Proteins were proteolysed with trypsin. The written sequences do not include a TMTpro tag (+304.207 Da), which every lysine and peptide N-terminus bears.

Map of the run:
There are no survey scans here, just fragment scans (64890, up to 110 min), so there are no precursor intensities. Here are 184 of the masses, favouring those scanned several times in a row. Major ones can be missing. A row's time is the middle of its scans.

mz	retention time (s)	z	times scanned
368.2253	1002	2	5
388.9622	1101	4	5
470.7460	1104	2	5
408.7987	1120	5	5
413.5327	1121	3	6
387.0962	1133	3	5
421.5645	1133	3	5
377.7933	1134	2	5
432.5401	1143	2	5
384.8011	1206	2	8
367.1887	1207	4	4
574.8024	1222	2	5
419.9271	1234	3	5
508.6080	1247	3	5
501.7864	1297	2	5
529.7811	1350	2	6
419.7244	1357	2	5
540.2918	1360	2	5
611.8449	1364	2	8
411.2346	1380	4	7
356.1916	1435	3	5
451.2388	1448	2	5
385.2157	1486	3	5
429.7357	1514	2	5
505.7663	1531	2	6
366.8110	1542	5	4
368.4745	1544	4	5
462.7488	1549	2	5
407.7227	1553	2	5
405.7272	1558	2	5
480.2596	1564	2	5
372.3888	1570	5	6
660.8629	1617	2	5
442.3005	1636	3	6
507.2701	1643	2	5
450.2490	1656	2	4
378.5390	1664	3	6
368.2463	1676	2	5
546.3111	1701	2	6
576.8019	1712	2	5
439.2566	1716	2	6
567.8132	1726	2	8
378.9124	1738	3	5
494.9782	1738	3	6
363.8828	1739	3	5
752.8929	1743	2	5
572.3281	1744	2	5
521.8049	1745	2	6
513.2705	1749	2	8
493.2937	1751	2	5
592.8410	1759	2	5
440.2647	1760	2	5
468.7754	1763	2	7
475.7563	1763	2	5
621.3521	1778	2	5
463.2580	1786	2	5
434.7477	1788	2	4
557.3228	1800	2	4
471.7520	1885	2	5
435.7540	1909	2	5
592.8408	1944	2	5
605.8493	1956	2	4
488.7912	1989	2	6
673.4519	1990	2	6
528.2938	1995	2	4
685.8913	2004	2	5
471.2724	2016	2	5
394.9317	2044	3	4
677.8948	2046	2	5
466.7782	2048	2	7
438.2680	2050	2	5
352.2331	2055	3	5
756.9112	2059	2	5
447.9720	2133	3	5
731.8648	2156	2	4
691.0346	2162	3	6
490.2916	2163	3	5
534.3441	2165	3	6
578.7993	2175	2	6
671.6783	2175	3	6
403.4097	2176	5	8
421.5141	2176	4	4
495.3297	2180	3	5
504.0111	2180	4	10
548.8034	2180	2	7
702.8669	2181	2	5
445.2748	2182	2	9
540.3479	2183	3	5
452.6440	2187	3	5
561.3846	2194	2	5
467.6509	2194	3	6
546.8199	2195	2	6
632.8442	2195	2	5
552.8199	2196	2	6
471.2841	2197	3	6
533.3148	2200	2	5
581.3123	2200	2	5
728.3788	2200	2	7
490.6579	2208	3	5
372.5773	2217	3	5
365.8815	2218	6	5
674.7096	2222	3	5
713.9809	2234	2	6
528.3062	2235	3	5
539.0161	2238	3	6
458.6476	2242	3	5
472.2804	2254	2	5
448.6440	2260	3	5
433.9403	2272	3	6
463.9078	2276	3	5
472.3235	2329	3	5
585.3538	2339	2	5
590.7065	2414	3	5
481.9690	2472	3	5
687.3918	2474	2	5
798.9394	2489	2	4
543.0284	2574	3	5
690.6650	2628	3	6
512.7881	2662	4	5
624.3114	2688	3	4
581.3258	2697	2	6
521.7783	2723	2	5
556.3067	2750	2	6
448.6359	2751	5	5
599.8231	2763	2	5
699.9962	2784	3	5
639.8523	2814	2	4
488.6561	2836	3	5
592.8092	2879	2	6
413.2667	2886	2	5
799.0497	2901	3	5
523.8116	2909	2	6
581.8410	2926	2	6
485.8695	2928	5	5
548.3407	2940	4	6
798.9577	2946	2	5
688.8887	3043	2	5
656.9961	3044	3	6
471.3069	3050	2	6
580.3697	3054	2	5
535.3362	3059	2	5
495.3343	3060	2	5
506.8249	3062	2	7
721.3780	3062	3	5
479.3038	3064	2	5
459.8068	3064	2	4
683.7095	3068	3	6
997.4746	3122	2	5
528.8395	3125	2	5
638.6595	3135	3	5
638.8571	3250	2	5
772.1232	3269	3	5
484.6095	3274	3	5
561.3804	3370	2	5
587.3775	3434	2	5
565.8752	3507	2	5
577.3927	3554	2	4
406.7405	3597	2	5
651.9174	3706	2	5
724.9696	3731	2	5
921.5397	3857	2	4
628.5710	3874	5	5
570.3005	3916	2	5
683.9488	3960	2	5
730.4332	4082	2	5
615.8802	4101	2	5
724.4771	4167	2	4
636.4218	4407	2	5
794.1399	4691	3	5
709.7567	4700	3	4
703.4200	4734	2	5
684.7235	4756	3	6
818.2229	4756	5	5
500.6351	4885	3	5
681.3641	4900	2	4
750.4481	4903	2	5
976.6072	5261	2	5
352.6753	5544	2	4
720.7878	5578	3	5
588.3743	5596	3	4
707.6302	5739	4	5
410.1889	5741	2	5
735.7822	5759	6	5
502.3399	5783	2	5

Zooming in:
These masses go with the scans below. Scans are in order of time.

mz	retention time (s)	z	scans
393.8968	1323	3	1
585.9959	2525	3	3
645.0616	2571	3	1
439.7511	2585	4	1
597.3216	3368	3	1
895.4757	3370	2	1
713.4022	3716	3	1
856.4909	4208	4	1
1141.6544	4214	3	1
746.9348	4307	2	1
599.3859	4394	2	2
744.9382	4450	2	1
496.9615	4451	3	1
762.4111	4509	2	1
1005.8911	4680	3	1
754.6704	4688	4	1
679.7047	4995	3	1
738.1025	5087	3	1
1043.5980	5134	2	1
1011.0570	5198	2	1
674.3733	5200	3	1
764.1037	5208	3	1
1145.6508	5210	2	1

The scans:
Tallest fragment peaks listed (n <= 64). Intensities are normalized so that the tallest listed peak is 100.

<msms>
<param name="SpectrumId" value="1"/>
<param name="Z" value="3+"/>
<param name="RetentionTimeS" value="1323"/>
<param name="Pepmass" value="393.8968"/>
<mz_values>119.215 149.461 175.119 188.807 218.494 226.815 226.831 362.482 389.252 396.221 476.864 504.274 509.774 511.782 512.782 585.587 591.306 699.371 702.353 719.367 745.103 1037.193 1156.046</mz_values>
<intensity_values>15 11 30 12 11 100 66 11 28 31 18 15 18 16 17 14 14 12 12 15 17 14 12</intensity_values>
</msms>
What each peak is:
mz,ion
396.221,b4++
175.119,y1+
389.252,y3+
504.274,y4+
719.367,y6+
591.306,y5+
702.353,y6-NH3+
Candidate: RQSDITR (prob. 95%)

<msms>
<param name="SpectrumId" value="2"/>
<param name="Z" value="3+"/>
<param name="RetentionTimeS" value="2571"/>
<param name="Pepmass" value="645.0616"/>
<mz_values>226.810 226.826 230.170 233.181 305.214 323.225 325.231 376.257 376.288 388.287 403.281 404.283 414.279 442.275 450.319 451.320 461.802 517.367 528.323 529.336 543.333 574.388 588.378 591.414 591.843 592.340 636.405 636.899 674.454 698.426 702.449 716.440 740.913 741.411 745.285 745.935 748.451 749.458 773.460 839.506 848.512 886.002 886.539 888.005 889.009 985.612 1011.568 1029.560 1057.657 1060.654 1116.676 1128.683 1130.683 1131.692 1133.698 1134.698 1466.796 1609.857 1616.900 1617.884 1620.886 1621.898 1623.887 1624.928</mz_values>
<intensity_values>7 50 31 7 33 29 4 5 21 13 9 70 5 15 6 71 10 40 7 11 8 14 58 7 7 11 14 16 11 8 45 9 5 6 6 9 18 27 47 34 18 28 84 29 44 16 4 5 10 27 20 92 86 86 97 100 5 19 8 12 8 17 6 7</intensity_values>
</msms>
What each peak is: -
Candidate: unassigned

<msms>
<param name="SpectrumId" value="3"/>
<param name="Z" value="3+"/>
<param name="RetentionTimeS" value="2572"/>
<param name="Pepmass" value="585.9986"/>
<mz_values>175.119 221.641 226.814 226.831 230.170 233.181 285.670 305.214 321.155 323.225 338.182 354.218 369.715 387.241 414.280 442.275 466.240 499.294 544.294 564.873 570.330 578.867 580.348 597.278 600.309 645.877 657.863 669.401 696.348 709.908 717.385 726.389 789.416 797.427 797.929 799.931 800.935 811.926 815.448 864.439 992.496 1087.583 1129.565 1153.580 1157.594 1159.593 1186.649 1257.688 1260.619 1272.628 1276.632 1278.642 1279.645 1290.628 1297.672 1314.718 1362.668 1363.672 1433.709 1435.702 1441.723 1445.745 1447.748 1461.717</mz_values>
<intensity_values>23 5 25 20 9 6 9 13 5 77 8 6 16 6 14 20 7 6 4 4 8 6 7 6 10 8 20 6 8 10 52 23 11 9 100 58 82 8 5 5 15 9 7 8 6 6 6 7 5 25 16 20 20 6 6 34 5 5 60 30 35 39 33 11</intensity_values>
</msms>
What each peak is: -
Candidate: unidentified

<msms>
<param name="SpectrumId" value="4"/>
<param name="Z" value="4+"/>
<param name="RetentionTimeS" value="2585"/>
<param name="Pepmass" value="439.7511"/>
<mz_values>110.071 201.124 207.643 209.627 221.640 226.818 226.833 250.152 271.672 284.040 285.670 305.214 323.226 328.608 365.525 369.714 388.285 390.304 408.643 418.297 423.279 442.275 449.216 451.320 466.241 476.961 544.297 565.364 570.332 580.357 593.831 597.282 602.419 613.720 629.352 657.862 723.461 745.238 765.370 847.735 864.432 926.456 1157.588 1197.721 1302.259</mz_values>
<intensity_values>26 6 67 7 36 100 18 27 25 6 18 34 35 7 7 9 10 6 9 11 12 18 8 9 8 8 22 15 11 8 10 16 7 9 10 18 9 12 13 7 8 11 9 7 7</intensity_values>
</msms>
What each peak is:
mz,ion
221.640,b1++
305.214,whole tag
110.071,Imm-H
657.862,y8++
442.275,b1+
285.670,b2++
570.332,b2+
593.831,y7++
451.320,y1+
Candidate: HQREAMTFK (prob. 30%)

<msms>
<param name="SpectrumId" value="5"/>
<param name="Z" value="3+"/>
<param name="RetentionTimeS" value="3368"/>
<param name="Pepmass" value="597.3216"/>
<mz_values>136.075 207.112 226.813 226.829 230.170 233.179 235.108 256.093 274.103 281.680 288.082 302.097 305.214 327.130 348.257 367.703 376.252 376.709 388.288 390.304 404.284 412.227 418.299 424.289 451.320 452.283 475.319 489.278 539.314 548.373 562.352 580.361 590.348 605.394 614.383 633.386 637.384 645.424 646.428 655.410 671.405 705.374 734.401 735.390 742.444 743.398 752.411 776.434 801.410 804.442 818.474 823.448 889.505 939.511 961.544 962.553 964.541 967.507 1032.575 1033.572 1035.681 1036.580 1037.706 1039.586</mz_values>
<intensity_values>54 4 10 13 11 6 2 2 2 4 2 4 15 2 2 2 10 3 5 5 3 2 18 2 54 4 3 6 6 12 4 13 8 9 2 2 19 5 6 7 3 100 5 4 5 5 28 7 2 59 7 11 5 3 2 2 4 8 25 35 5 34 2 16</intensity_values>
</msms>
What each peak is:
mz,ion
705.374,b4+
804.442,b5+
451.320,y1+
136.075,Imm-Y
752.411,y4+
637.384,y3+
418.299,b1+
305.214,whole tag
580.361,y2+
823.448,y5+
967.507,b6+
590.348,b3+
734.401,y4-H2O+
390.304,a1+
281.680,y2-H2O++
562.352,a3+
302.097,int(N[Deamidated]GE)
207.112,int(YA-CO)
735.390,y4-NH3+
939.511,a6+
376.709,y4++
475.319,b2+
235.108,int(YA)
412.227,y5++
288.082,int(GDD)
367.703,y4-H2O++
Candidate: IGDDVYAN[Deamidated]GEK (prob. 99%)

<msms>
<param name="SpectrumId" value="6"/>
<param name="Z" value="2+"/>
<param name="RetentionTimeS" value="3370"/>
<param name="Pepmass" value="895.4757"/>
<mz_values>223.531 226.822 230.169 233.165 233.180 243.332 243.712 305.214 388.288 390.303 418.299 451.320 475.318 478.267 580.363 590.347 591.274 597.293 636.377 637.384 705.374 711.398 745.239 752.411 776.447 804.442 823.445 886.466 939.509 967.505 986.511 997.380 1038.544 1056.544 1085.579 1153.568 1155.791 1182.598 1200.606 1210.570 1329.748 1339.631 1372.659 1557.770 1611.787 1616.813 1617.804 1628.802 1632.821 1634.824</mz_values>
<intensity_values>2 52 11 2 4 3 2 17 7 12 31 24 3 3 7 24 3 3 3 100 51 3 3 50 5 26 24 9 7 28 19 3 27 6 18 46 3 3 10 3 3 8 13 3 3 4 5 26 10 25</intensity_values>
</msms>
The same neutral mass as scan 5, at another charge and at about the same time. Shared peaks include that scan's b4+, b5+, b6+, y1+, y2+, y3+, y4+ and y5+.
What each peak is:
mz,ion
637.384,y3+
705.374,b4+
752.411,y4+
1153.568,b8+
418.299,b1+
967.505,b6+
1038.544,b7+
804.442,b5+
451.320,y1+
823.445,y5+
590.347,b3+
986.511,y6+
1085.579,y7+
305.214,whole tag
1372.659,y10+
390.303,a1+
1200.606,y8+
886.466,p-H2O++
1339.631,b10+
580.363,y2+
939.509,a6+
776.447,a5+
475.318,b2+
1182.598,y8-H2O+
Candidate: IGDDVYAN[Deamidated]GEK (prob. 99%)

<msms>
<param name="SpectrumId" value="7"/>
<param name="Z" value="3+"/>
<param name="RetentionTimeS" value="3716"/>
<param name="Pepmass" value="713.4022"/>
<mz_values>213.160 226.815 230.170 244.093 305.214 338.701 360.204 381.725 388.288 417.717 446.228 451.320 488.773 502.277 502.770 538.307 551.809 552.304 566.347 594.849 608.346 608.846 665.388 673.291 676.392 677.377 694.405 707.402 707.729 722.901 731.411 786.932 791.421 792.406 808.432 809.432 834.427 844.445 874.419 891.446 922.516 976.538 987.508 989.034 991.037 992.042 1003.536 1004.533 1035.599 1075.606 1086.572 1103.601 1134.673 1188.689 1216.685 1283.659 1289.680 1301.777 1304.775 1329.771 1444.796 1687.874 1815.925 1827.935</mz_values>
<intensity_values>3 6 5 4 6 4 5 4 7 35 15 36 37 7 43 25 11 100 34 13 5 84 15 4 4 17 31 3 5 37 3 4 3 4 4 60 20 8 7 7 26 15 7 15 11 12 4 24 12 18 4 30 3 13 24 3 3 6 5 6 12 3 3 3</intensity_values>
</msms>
What each peak is:
mz,ion
552.304,b7++
608.846,b8++
809.432,y4+
502.770,b6++
722.901,b10++
451.320,y1+
417.717,b4++
566.347,y2+
694.405,y3+
1103.601,b7+
922.516,y5+
1216.685,b8+
1004.533,b6+
834.427,b4+
1075.606,a7+
677.377,y3-NH3+
665.388,b9++
976.538,a6+
446.228,b5++
1188.689,a8+
1444.796,b10+
1035.599,y6+
844.445,b12++
987.508,b6-NH3+
891.446,b5+
874.419,b5-NH3+
1329.771,b9+
305.214,whole tag
1301.777,a9+
1304.775,y9+
707.729,p-NH3+++
360.204,b3++
1086.572,b7-NH3+
244.093,int(DQ)
676.392,y3-H2O+
792.406,y4-NH3+
338.701,y3-H2O++
786.932,b11++
1134.673,y7+
1687.874,b12+
707.402,p-H2O+++
213.160,int(IV)
791.421,y4-H2O+
Candidate: REEDGIVLIDQDK (prob. 99%)

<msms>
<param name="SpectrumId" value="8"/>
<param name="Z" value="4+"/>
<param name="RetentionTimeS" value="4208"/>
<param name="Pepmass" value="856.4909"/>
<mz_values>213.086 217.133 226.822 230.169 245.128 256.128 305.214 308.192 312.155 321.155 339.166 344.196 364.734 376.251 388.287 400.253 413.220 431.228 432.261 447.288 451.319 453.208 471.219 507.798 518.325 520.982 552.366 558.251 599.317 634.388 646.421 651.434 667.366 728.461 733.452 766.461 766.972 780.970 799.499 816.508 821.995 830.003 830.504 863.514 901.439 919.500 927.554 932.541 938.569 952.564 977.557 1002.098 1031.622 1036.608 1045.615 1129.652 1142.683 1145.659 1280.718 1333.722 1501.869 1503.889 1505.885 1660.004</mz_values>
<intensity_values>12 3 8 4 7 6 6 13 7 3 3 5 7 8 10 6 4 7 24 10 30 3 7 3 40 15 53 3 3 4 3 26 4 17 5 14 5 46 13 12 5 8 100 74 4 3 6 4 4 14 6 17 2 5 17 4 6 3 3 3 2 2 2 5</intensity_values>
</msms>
What each peak is:
mz,ion
830.504,b11++
863.514,y5+
552.366,y2+
780.970,b10++
518.325,b3+
451.319,y1+
651.434,y3+
432.261,y5++
1002.098,b14++
1045.615,b15++
728.461,b5+
952.564,b13++
766.461,y4+
799.499,b6+
213.086,int(PD)
447.288,b2+
376.251,b1+
431.228,int(PFVS)
471.219,int(PASTN)
245.128,int(PF)
312.155,int(PDV)
305.214,whole tag
256.128,int(SPA)
977.557,y6+
927.554,b7+
821.995,b11-NH3++
344.196,int(VPF)
1036.608,b15-H2O++
733.452,int(SNKV)
1660.004,b11+
667.366,y10++
1129.652,b17++
634.388,int(SNK)
646.421,int(NKV)
599.317,int(PFVSPA)
217.133,int(PF-CO)
1280.718,b20++
1333.722,y10+
Candidate: AAAPIAQSNKVPFVSPASTNPDVTK (prob. 99%)

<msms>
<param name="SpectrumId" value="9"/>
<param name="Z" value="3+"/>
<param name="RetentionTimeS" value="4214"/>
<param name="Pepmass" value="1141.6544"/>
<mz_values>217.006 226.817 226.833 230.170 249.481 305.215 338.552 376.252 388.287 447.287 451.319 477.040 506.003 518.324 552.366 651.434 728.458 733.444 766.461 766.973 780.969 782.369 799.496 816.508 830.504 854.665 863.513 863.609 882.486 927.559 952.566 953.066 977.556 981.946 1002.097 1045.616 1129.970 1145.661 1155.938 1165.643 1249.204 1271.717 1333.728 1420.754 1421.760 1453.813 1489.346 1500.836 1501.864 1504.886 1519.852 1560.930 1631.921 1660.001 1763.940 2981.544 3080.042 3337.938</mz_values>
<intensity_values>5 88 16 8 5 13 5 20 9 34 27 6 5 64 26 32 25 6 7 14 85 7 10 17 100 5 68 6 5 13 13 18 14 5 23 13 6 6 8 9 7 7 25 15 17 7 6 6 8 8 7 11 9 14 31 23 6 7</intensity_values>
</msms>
The same neutral mass as scan 8, in a different charge state and at about the same time. Shared peaks include scan 8's b15++, y1+, y2+, y3+, y4+, y5+, y6+ and y10+.
What each peak is:
mz,ion
830.504,b11++
780.969,b10++
863.513,y5+
518.324,b3+
447.287,b2+
651.434,y3+
1763.940,y14+
451.319,y1+
552.366,y2+
728.458,b5+
1333.728,y10+
1002.097,b14++
376.252,b1+
953.066,b13++ iso1
1421.760,y11+ iso1
1420.754,y11+
977.556,y6+
1660.001,b11+
952.566,b13++
927.559,b7+
1045.616,b15++
305.215,whole tag
1560.930,b10+
799.496,b6+
1165.643,y8+
766.461,y4+
1271.717,b20-H2O++
882.486,y14++
Candidate: AAAPIAQSNKVPFVSPASTNPDVTK (prob. 99%)

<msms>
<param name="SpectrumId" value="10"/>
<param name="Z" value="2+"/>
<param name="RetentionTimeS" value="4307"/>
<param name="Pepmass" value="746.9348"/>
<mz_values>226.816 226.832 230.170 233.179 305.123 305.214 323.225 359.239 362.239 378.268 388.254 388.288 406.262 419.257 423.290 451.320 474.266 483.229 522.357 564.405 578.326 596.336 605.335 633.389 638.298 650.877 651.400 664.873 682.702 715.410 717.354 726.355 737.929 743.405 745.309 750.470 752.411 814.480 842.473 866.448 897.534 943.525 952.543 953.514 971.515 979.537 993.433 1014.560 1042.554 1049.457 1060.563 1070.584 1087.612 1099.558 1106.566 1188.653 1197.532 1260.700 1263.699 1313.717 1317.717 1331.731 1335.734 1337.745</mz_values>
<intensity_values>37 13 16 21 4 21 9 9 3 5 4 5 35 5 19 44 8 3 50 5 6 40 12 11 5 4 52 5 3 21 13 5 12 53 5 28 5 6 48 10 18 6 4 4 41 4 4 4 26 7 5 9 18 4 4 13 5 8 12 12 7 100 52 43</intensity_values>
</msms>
What each peak is:
mz,ion
743.405,b3+
651.400,y3+
522.357,y2+
842.473,b4+
451.320,y1+
971.515,b5+
596.336,b2+
406.262,b1+
750.470,y4+
1042.554,b6+
305.214,whole tag
715.410,a3+
897.534,y5+
1087.612,y6+
737.929,p-H2O++
633.389,y3-H2O+
1070.584,y6-NH3+
578.326,b2-H2O+
814.480,a4+
943.525,a5+
378.268,a1+
1014.560,a6+
Candidate: TW[Trp->Kynurenin]FVEAK (prob. 90%)

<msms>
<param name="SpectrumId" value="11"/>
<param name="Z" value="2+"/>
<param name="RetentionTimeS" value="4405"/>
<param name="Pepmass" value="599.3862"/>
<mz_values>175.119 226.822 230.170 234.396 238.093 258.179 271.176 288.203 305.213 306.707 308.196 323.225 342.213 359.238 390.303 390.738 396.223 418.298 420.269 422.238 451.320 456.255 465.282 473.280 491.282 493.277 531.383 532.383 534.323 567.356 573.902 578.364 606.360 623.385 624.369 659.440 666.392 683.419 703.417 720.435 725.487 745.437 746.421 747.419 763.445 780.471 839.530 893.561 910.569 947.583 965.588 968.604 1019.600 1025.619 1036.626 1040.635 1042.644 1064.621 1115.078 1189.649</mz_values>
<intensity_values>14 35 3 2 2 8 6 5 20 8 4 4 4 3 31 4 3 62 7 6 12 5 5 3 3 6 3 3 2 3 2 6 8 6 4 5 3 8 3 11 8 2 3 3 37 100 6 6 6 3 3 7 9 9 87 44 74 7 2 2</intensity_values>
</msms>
What each peak is:
mz,ion
780.471,y7+
418.298,b1+
763.445,y7-NH3+
390.303,a1+
305.213,whole tag
175.119,y1+
725.487,b4+
683.419,y6+
606.360,int(PPLNAL)
493.277,int(PPLNA)
910.569,b6+
839.530,b5+
271.176,y2-NH3+
422.238,int(PPLN)
456.255,y4-NH3+
288.203,y2+
342.213,y6++
308.196,int(PPL)
390.738,y7++
473.280,y4+
666.392,y6-NH3+
396.223,int(PLNA)
359.238,y3+
Candidate: LPPLNALR (prob. 99%)

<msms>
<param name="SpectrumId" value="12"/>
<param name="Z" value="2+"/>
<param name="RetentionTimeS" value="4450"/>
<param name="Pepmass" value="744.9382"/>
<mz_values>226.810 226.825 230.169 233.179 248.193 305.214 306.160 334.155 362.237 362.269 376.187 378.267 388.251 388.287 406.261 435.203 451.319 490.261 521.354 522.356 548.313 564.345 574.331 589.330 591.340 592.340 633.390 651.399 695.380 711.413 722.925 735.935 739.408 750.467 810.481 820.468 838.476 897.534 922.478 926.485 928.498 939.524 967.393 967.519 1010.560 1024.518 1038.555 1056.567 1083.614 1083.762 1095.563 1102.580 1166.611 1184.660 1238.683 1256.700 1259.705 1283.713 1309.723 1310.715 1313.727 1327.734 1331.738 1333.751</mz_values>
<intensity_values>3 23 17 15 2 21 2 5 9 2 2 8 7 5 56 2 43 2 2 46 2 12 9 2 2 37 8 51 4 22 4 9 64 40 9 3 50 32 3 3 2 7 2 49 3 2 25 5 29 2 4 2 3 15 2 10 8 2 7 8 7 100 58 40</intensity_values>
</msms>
Relative to scan 10, the neutral mass is about 3.99 Da lighter. The peaks in common include that scan's b1+, y1+, y2+, y3+, y4+ and y5+. Moved by the same mass: scan 10's b2+ to 592.340, b3+ to 739.408, b4+ to 838.476, b5+ to 967.519, b6+ to 1038.555.
What each peak is:
mz,ion
739.408,b3+
406.261,b1+
651.399,y3+
838.476,b4+
967.519,b5+
522.356,y2+
451.319,y1+
750.467,y4+
592.340,b2+
897.534,y5+
1083.614,y6+
1038.555,b6+
711.413,a3+
305.214,whole tag
564.345,a2+
810.481,a4+
574.331,b2-H2O+
735.935,p-H2O++
378.267,a1+
633.390,y3-H2O+
939.524,a5+
334.155,int(WF)
820.468,b4-H2O+
1010.560,a6+
306.160,int(WF-CO)
376.187,int(FVE)
Candidate: TWFVEAK (prob. 99%)

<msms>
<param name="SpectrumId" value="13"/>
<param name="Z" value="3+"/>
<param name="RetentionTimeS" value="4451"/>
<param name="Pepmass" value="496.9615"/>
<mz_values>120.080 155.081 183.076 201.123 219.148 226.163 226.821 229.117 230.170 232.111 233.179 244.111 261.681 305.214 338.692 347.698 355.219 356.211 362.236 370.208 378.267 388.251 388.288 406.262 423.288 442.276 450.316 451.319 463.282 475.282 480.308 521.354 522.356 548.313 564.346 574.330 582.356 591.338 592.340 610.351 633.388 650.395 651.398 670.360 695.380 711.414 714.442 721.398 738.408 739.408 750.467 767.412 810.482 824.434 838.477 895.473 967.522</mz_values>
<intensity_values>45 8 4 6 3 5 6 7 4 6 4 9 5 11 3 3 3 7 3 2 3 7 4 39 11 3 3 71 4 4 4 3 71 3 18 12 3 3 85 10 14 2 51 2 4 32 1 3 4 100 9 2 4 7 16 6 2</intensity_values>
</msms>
The same neutral mass as scan 12, at another charge and at about the same time. Recurring here: that scan's b2+, b3+, b4+, b5+, y1+, y2+, y3+ and y4+.
What each peak is:
mz,ion
739.408,b3+
592.340,b2+
451.319,y1+
522.356,y2+
651.398,y3+
120.080,Imm-F
406.262,b1+
711.414,a3+
564.346,a2+
838.477,b4+
633.388,y3-H2O+
574.330,b2-H2O+
305.214,whole tag
750.467,y4+
229.117,int(VE)
201.123,int(VE-CO)
261.681,y2++
226.163,y1++
810.482,a4+
721.398,b3-H2O+
378.267,a1+
967.522,b5+
Candidate: TWFVEAK (prob. 99%)

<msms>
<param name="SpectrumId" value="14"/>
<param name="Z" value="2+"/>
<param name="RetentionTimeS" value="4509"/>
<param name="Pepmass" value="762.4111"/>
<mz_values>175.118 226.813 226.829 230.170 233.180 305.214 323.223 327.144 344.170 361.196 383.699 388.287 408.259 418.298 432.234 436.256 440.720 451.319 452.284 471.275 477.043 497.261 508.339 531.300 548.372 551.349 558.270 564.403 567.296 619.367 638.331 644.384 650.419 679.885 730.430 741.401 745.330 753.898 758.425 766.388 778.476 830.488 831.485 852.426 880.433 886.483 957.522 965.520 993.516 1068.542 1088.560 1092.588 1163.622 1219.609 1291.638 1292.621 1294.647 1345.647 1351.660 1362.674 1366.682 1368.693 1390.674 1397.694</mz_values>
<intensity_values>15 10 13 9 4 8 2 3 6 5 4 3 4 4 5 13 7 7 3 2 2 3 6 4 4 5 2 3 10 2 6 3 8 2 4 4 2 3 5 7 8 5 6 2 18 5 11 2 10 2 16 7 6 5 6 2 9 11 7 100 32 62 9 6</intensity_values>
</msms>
What each peak is:
mz,ion
880.433,b5+
1088.560,y9+
175.118,y1+
436.256,b1+
957.522,y8+
567.296,b2+
993.516,b6+
305.214,whole tag
766.388,b4+
1092.588,b7+
344.170,y2-NH3+
1163.622,b8+
638.331,b3+
758.425,y6+
886.483,y7+
432.234,y3+
361.196,y2+
741.401,y6-NH3+
531.300,y4+
408.259,a1+
644.384,y5+
753.898,p-NH3++
965.520,a6+
Candidate: MMAQNIVAWR (prob. 99%)

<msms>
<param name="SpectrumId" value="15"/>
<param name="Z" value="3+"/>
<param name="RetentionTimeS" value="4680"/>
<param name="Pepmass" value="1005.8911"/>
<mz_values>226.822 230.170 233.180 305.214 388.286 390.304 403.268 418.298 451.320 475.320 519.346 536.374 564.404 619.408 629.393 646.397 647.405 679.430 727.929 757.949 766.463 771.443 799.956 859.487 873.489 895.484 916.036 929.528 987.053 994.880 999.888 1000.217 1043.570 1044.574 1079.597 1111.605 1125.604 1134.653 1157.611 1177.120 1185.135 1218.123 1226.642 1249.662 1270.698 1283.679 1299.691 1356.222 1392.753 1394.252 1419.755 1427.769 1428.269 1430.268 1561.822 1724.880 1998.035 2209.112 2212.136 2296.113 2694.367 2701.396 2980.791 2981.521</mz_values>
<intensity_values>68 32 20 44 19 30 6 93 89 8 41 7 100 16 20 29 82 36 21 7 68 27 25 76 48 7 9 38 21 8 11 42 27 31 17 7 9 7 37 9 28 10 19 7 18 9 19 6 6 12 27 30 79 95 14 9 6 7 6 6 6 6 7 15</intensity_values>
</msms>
What each peak is:
mz,ion
564.404,y2+
418.298,b1+
451.320,y1+
647.405,b3+
859.487,b5+
766.463,y4+
873.489,b10++
305.214,whole tag
1000.217,p-NH3+++
519.346,b2+
929.528,y5+
1157.611,y7+
679.430,y3+
1044.574,y6+ iso1
390.304,a1+
646.397,b6++
1185.135,y15++
771.443,b8++
1043.570,y6+
799.956,b9++
727.929,b7++
987.053,b12++
629.393,b3-H2O+
1299.691,y17++
1226.642,b16++
1270.698,y8+
619.408,a3+
1561.822,y11+
999.888,p-H2O+++
1218.123,b16-NH3++
1724.880,y12+
1125.604,b14++
895.484,int(PDKYS)
Candidate: ITQPDKYSGFLNNYSDLK (prob. 99%)

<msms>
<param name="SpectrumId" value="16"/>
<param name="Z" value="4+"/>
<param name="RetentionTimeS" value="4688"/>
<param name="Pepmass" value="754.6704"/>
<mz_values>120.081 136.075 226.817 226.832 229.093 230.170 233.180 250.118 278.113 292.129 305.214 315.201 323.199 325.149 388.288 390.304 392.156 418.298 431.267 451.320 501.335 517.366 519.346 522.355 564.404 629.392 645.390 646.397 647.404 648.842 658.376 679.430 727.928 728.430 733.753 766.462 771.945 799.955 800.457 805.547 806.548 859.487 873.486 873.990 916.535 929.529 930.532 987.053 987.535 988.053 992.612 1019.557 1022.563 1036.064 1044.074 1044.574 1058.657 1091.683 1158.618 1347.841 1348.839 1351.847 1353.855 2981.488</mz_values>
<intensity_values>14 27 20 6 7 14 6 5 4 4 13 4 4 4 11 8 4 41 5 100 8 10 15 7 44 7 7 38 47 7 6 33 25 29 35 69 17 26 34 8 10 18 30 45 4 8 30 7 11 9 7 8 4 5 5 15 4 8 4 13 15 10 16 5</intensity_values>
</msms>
Same neutral mass as scan 15, in a different charge state and at about the same time. The peaks in common include scan 15's b9++, b10++, b12++, y1+, y2+, y3+, y4+ and y5+.
What each peak is:
mz,ion
451.320,y1+
766.462,y4+
647.404,b3+
873.990,b10++ iso1
564.404,y2+
418.298,b1+
646.397,b6++
800.457,b9++ iso1
679.430,y3+
873.486,b10++
728.430,b7++ iso1
136.075,Imm-Y
799.955,b9++
727.928,b7++
859.487,b5+
519.346,b2+
120.081,Imm-F
305.214,whole tag
501.335,b2-H2O+
929.529,y5+
390.304,a1+
645.390,int(PDK)
229.093,int(NN)
629.392,b3-H2O+
987.053,b12++
250.118,int(NY-CO)
1044.074,b13++
292.129,int(SGF)
278.113,int(NY)
392.156,int(NNY)
Candidate: ITQPDKYSGFLNNYSDLK (prob. 99%)

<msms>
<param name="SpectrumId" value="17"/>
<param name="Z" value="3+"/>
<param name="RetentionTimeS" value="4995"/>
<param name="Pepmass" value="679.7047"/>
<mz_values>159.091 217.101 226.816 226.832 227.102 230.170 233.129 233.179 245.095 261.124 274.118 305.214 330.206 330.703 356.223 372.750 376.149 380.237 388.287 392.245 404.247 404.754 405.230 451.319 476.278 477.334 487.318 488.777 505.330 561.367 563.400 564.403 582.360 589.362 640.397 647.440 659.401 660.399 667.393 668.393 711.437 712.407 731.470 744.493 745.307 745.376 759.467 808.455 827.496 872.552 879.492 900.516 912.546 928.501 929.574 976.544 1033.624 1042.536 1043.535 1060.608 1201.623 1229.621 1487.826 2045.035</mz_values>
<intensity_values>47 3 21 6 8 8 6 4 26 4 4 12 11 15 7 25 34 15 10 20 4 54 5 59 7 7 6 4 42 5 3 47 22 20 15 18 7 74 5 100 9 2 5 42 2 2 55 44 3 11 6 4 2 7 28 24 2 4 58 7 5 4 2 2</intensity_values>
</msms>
What each peak is:
mz,ion
668.393,b3+
451.319,y1+
1043.535,b6+
564.403,y2+
159.091,Imm-W
505.330,b2+
744.493,y4-CH4SO+
376.149,int(PYD)
245.095,int(PM[Oxidation])
392.245,b1+
647.440,y3-CH4SO+
640.397,a3+
305.214,whole tag
711.437,y3+
928.501,b5+
477.334,a2+
356.223,y3++
233.129,int(YP-CO)
487.318,b2-H2O+
1201.623,a7+
1229.621,b7+
261.124,int(YP)
900.516,a5+
217.101,int(PM[Oxidation]-CO)
Candidate: SIYPYDWPM[Oxidation]IK (prob. 99%)

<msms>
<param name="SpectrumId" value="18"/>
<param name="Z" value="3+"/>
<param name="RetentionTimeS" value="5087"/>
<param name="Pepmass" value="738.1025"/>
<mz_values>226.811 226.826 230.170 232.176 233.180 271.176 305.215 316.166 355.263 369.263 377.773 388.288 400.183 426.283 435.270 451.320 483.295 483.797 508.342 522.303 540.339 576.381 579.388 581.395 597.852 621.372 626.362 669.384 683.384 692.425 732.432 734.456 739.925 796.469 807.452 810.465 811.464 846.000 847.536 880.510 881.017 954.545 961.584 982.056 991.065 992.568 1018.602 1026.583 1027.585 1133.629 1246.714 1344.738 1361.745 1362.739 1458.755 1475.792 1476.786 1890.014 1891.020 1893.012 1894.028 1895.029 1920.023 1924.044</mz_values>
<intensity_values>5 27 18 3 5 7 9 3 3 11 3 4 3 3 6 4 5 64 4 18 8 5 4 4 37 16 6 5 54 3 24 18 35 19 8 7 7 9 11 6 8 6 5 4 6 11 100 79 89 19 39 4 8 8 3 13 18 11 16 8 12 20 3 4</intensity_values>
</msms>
What each peak is:
mz,ion
1018.602,y9+
483.797,b3++
683.384,b7++
1246.714,y11+
597.852,b5++
739.925,b8++
732.432,p-NH3+++
1133.629,y10+
796.469,b9++
734.456,y6+
1476.786,y13+ iso1
522.303,y4+
621.372,y5+
1475.792,y13+
369.263,b1++
847.536,y7+
846.000,b10++
305.215,whole tag
1362.739,y12+ iso1
540.339,b4++
881.017,b11-H2O++ iso1
1361.745,y12+
271.176,y2-NH3+
626.362,b6++
954.545,b12-NH3++
435.270,y3+
880.510,b11-H2O++
961.584,y8+
426.283,b2++
400.183,int(LDGN)
1458.755,y13-NH3+
Candidate: KNDLDGNILVSFIR (prob. 99%)

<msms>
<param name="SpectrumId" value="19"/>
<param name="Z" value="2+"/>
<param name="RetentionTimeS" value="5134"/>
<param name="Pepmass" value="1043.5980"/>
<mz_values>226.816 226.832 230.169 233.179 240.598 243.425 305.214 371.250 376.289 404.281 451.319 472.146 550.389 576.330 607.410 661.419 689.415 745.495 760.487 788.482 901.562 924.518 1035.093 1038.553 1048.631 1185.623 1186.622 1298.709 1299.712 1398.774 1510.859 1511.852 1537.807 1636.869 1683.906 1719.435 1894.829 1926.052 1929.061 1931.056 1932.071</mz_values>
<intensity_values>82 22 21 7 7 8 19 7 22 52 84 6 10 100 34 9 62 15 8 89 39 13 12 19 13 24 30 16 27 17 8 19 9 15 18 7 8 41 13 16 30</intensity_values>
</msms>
What each peak is:
mz,ion
576.330,b3+
788.482,b5+
451.319,y1+
689.415,b4+
404.281,b1+
901.562,b6+
607.410,y3+
1186.622,y8+ iso1
1185.623,y8+
376.289,a1+
1038.553,y7+
305.214,whole tag
1298.709,y9+
1048.631,b7+
924.518,y6+
1035.093,p-NH3++
550.389,y2+
661.419,a4+
760.487,a5+
1510.859,y11+
Candidate: VGDIVIFND[Dehydrated]GYGVK (prob. 85%)

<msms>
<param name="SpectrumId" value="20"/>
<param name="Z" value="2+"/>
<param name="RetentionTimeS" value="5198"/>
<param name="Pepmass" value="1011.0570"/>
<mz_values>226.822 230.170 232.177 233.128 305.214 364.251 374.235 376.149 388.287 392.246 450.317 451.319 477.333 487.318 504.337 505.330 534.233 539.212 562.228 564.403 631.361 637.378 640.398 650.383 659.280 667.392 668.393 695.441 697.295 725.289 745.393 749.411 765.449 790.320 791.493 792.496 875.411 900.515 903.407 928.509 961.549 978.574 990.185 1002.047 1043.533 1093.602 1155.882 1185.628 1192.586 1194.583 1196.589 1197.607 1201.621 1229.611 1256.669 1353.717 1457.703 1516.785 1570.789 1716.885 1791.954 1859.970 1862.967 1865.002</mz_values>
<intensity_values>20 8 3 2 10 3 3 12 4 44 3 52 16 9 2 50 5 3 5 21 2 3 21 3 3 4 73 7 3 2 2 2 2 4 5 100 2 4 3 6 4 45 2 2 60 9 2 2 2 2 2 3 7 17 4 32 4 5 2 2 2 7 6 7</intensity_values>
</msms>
Against scan 17, this peptide measures about 15.99 Da lighter. Shared peaks include scan 17's b1+, b2+, b3+, b5+, b6+, b7+, y1+ and y2+. Shifted by that mass: scan 17's y3+ to 695.441.
What each peak is:
mz,ion
792.496,y4+
668.393,b3+
1043.533,b6+
451.319,y1+
505.330,b2+
978.574,y5+
392.246,b1+
1353.717,y8+
640.398,a3+
564.403,y2+
1229.611,b7+
477.333,a2+
376.149,int(PYD)
305.214,whole tag
487.318,b2-H2O+
1093.602,y6+
1201.621,a7+
695.441,y3+
928.509,b5+
562.228,int(PYDW)
1516.785,y9+
1457.703,b9+
790.320,int(PYDWPM)
961.549,y5-NH3+
1256.669,y7+
900.515,a5+
364.251,a1+
659.280,int(PYDWP)
650.383,b3-H2O+
539.212,int(YPYD)
765.449,b4+
1002.047,p-H2O++
1570.789,b10+
Candidate: SIYPYDWPMIK (prob. 99%)

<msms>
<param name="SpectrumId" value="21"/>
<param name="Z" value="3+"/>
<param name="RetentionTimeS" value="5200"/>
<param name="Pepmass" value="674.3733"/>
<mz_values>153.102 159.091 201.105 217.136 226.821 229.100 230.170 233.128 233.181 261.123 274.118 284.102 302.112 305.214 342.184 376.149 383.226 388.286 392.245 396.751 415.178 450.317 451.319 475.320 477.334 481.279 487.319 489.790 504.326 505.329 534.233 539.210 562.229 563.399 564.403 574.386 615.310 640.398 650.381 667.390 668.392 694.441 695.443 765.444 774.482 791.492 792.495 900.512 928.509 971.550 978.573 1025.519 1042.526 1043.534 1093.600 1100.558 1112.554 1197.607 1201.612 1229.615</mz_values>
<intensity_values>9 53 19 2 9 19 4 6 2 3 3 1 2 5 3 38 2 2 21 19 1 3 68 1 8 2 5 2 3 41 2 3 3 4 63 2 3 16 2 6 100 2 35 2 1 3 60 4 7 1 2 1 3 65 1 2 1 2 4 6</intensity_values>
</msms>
Same neutral mass as scan 20, at another charge and at about the same time. Recurring here: scan 20's b6+, b7+, y1+, y2+, y3+, y4+, y5+ and y6+.
What each peak is:
mz,ion
668.392,b3+
451.319,y1+
1043.534,b6+
564.403,y2+
792.495,y4+
159.091,Imm-W
505.329,b2+
376.149,int(PYD)
695.443,y3+
392.245,b1+
229.100,int(PM)
201.105,int(PM-CO)
396.751,y4++
640.398,a3+
477.334,a2+
928.509,b5+
1229.615,b7+
233.128,int(YP-CO)
487.319,b2-H2O+
305.214,whole tag
900.512,a5+
1201.612,a7+
261.123,int(YP)
562.229,int(PYDW)
539.210,int(YPYD)
274.118,int(DW-CO)
342.184,int(PMI)
481.279,y5-NH3++
489.790,y5++
302.112,int(DW)
978.573,y5+
650.381,b3-H2O+
765.444,b4+
415.178,int(WPM)
1025.519,b6-H2O+
1093.600,y6+
774.482,y4-H2O+
Candidate: SIYPYDWPMIK (prob. 99%)

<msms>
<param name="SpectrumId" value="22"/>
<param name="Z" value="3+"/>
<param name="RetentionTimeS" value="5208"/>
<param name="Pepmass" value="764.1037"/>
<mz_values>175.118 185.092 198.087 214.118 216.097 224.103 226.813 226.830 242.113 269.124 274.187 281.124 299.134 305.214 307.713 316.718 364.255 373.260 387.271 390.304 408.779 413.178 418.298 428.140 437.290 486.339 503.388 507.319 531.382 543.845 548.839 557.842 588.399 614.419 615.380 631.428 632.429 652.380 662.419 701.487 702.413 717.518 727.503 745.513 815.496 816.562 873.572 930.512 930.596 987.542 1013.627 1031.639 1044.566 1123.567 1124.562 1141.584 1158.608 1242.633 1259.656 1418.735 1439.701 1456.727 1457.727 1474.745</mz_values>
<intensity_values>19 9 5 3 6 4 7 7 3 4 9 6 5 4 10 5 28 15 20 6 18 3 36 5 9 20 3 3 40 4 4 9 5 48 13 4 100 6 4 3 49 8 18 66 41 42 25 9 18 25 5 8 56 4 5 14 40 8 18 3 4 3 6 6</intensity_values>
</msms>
What each peak is:
mz,ion
632.429,b3+
745.513,b4+
1044.566,y10+
702.413,y6+
614.419,b3-H2O+
815.496,y7+
1158.608,y11+
531.382,b2+
418.298,b1+
987.542,y9+
873.572,b6+
486.339,y4+
387.271,y3+
175.118,y1+
930.596,b7+
727.503,b4-H2O+
1259.656,y12+
1141.584,y11-NH3+
615.380,y5+
274.187,y2+
1242.633,y12-NH3+
717.518,a4+
1031.639,b8+
390.304,a1+
216.097,int(TN)
1457.727,y15-NH3+
1474.745,y15+
1013.627,b8-H2O+
198.087,int(TN-H2O)
305.214,whole tag
1456.727,y15-H2O+
503.388,a2+
Candidate: LLTLAGGTTNGGDLSEVLVR (prob. 90%); or LITLAGGTTNGGDLSEVIVR (prob. 5%)

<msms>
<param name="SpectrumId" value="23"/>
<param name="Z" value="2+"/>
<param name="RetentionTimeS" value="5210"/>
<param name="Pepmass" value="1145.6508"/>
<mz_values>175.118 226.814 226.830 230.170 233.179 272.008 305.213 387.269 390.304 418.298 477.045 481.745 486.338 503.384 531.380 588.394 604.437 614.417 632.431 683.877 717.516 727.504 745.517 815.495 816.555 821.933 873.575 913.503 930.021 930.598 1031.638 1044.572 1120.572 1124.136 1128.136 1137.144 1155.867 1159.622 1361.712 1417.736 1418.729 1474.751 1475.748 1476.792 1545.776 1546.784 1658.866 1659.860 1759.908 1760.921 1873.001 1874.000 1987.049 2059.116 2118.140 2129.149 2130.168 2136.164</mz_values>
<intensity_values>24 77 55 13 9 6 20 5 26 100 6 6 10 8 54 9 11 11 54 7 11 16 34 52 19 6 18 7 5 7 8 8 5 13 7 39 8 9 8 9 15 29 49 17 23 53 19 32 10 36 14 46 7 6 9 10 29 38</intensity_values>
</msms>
The same neutral mass as scan 22, in a different charge state and at about the same time. Shared peaks include that scan's b7+, b8+, y1+, y3+, y4+, y7+, y10+ and y15+.
What each peak is:
mz,ion
418.298,b1+
632.431,b3+
531.380,b2+
815.495,y7+
1475.748,y15+ iso1
1137.144,p-NH3++
745.517,b4+
1659.860,y17+ iso1
1474.751,y15+
390.304,a1+
175.118,y1+
1545.776,y16+
305.213,whole tag
1658.866,y17+
816.555,b5+
873.575,b6+
727.504,b4-H2O+
1418.729,y14+ iso1
1873.001,y19+
717.516,a4+
604.437,a3+
614.417,b3-H2O+
1759.908,y18+
486.338,y4+
1417.736,y14+
503.384,a2+
1044.572,y10+
1031.638,b8+
930.598,b7+
913.503,y8-NH3+
387.269,y3+
Candidate: LLTLAGGTTNGGDLSEVLVR (prob. 90%); or LITLAGGTTNGGDLSEVIVR (prob. 5%)

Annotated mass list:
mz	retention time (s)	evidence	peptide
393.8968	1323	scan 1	RQSDITR
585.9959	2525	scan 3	unknown
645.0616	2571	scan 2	unknown
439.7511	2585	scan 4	HQREAMTFK (only a guess)
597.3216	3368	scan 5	IGDDVYAN[Deamidated]GEK
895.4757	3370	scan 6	IGDDVYAN[Deamidated]GEK
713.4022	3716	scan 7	REEDGIVLIDQDK
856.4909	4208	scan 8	AAAPIAQSNKVPFVSPASTNPDVTK
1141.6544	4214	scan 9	AAAPIAQSNKVPFVSPASTNPDVTK
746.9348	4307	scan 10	TW[Trp->Kynurenin]FVEAK
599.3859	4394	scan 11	LPPLNALR
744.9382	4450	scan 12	TWFVEAK
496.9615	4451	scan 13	TWFVEAK
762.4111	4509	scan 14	MMAQNIVAWR
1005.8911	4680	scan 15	ITQPDKYSGFLNNYSDLK
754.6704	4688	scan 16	ITQPDKYSGFLNNYSDLK
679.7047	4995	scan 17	SIYPYDWPM[Oxidation]IK
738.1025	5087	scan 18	KNDLDGNILVSFIR
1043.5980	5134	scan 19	VGDIVIFND[Dehydrated]GYGVK
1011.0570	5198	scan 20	SIYPYDWPMIK
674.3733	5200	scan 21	SIYPYDWPMIK
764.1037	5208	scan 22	LLTLAGGTTNGGDLSEVLVR
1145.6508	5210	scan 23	LLTLAGGTTNGGDLSEVLVR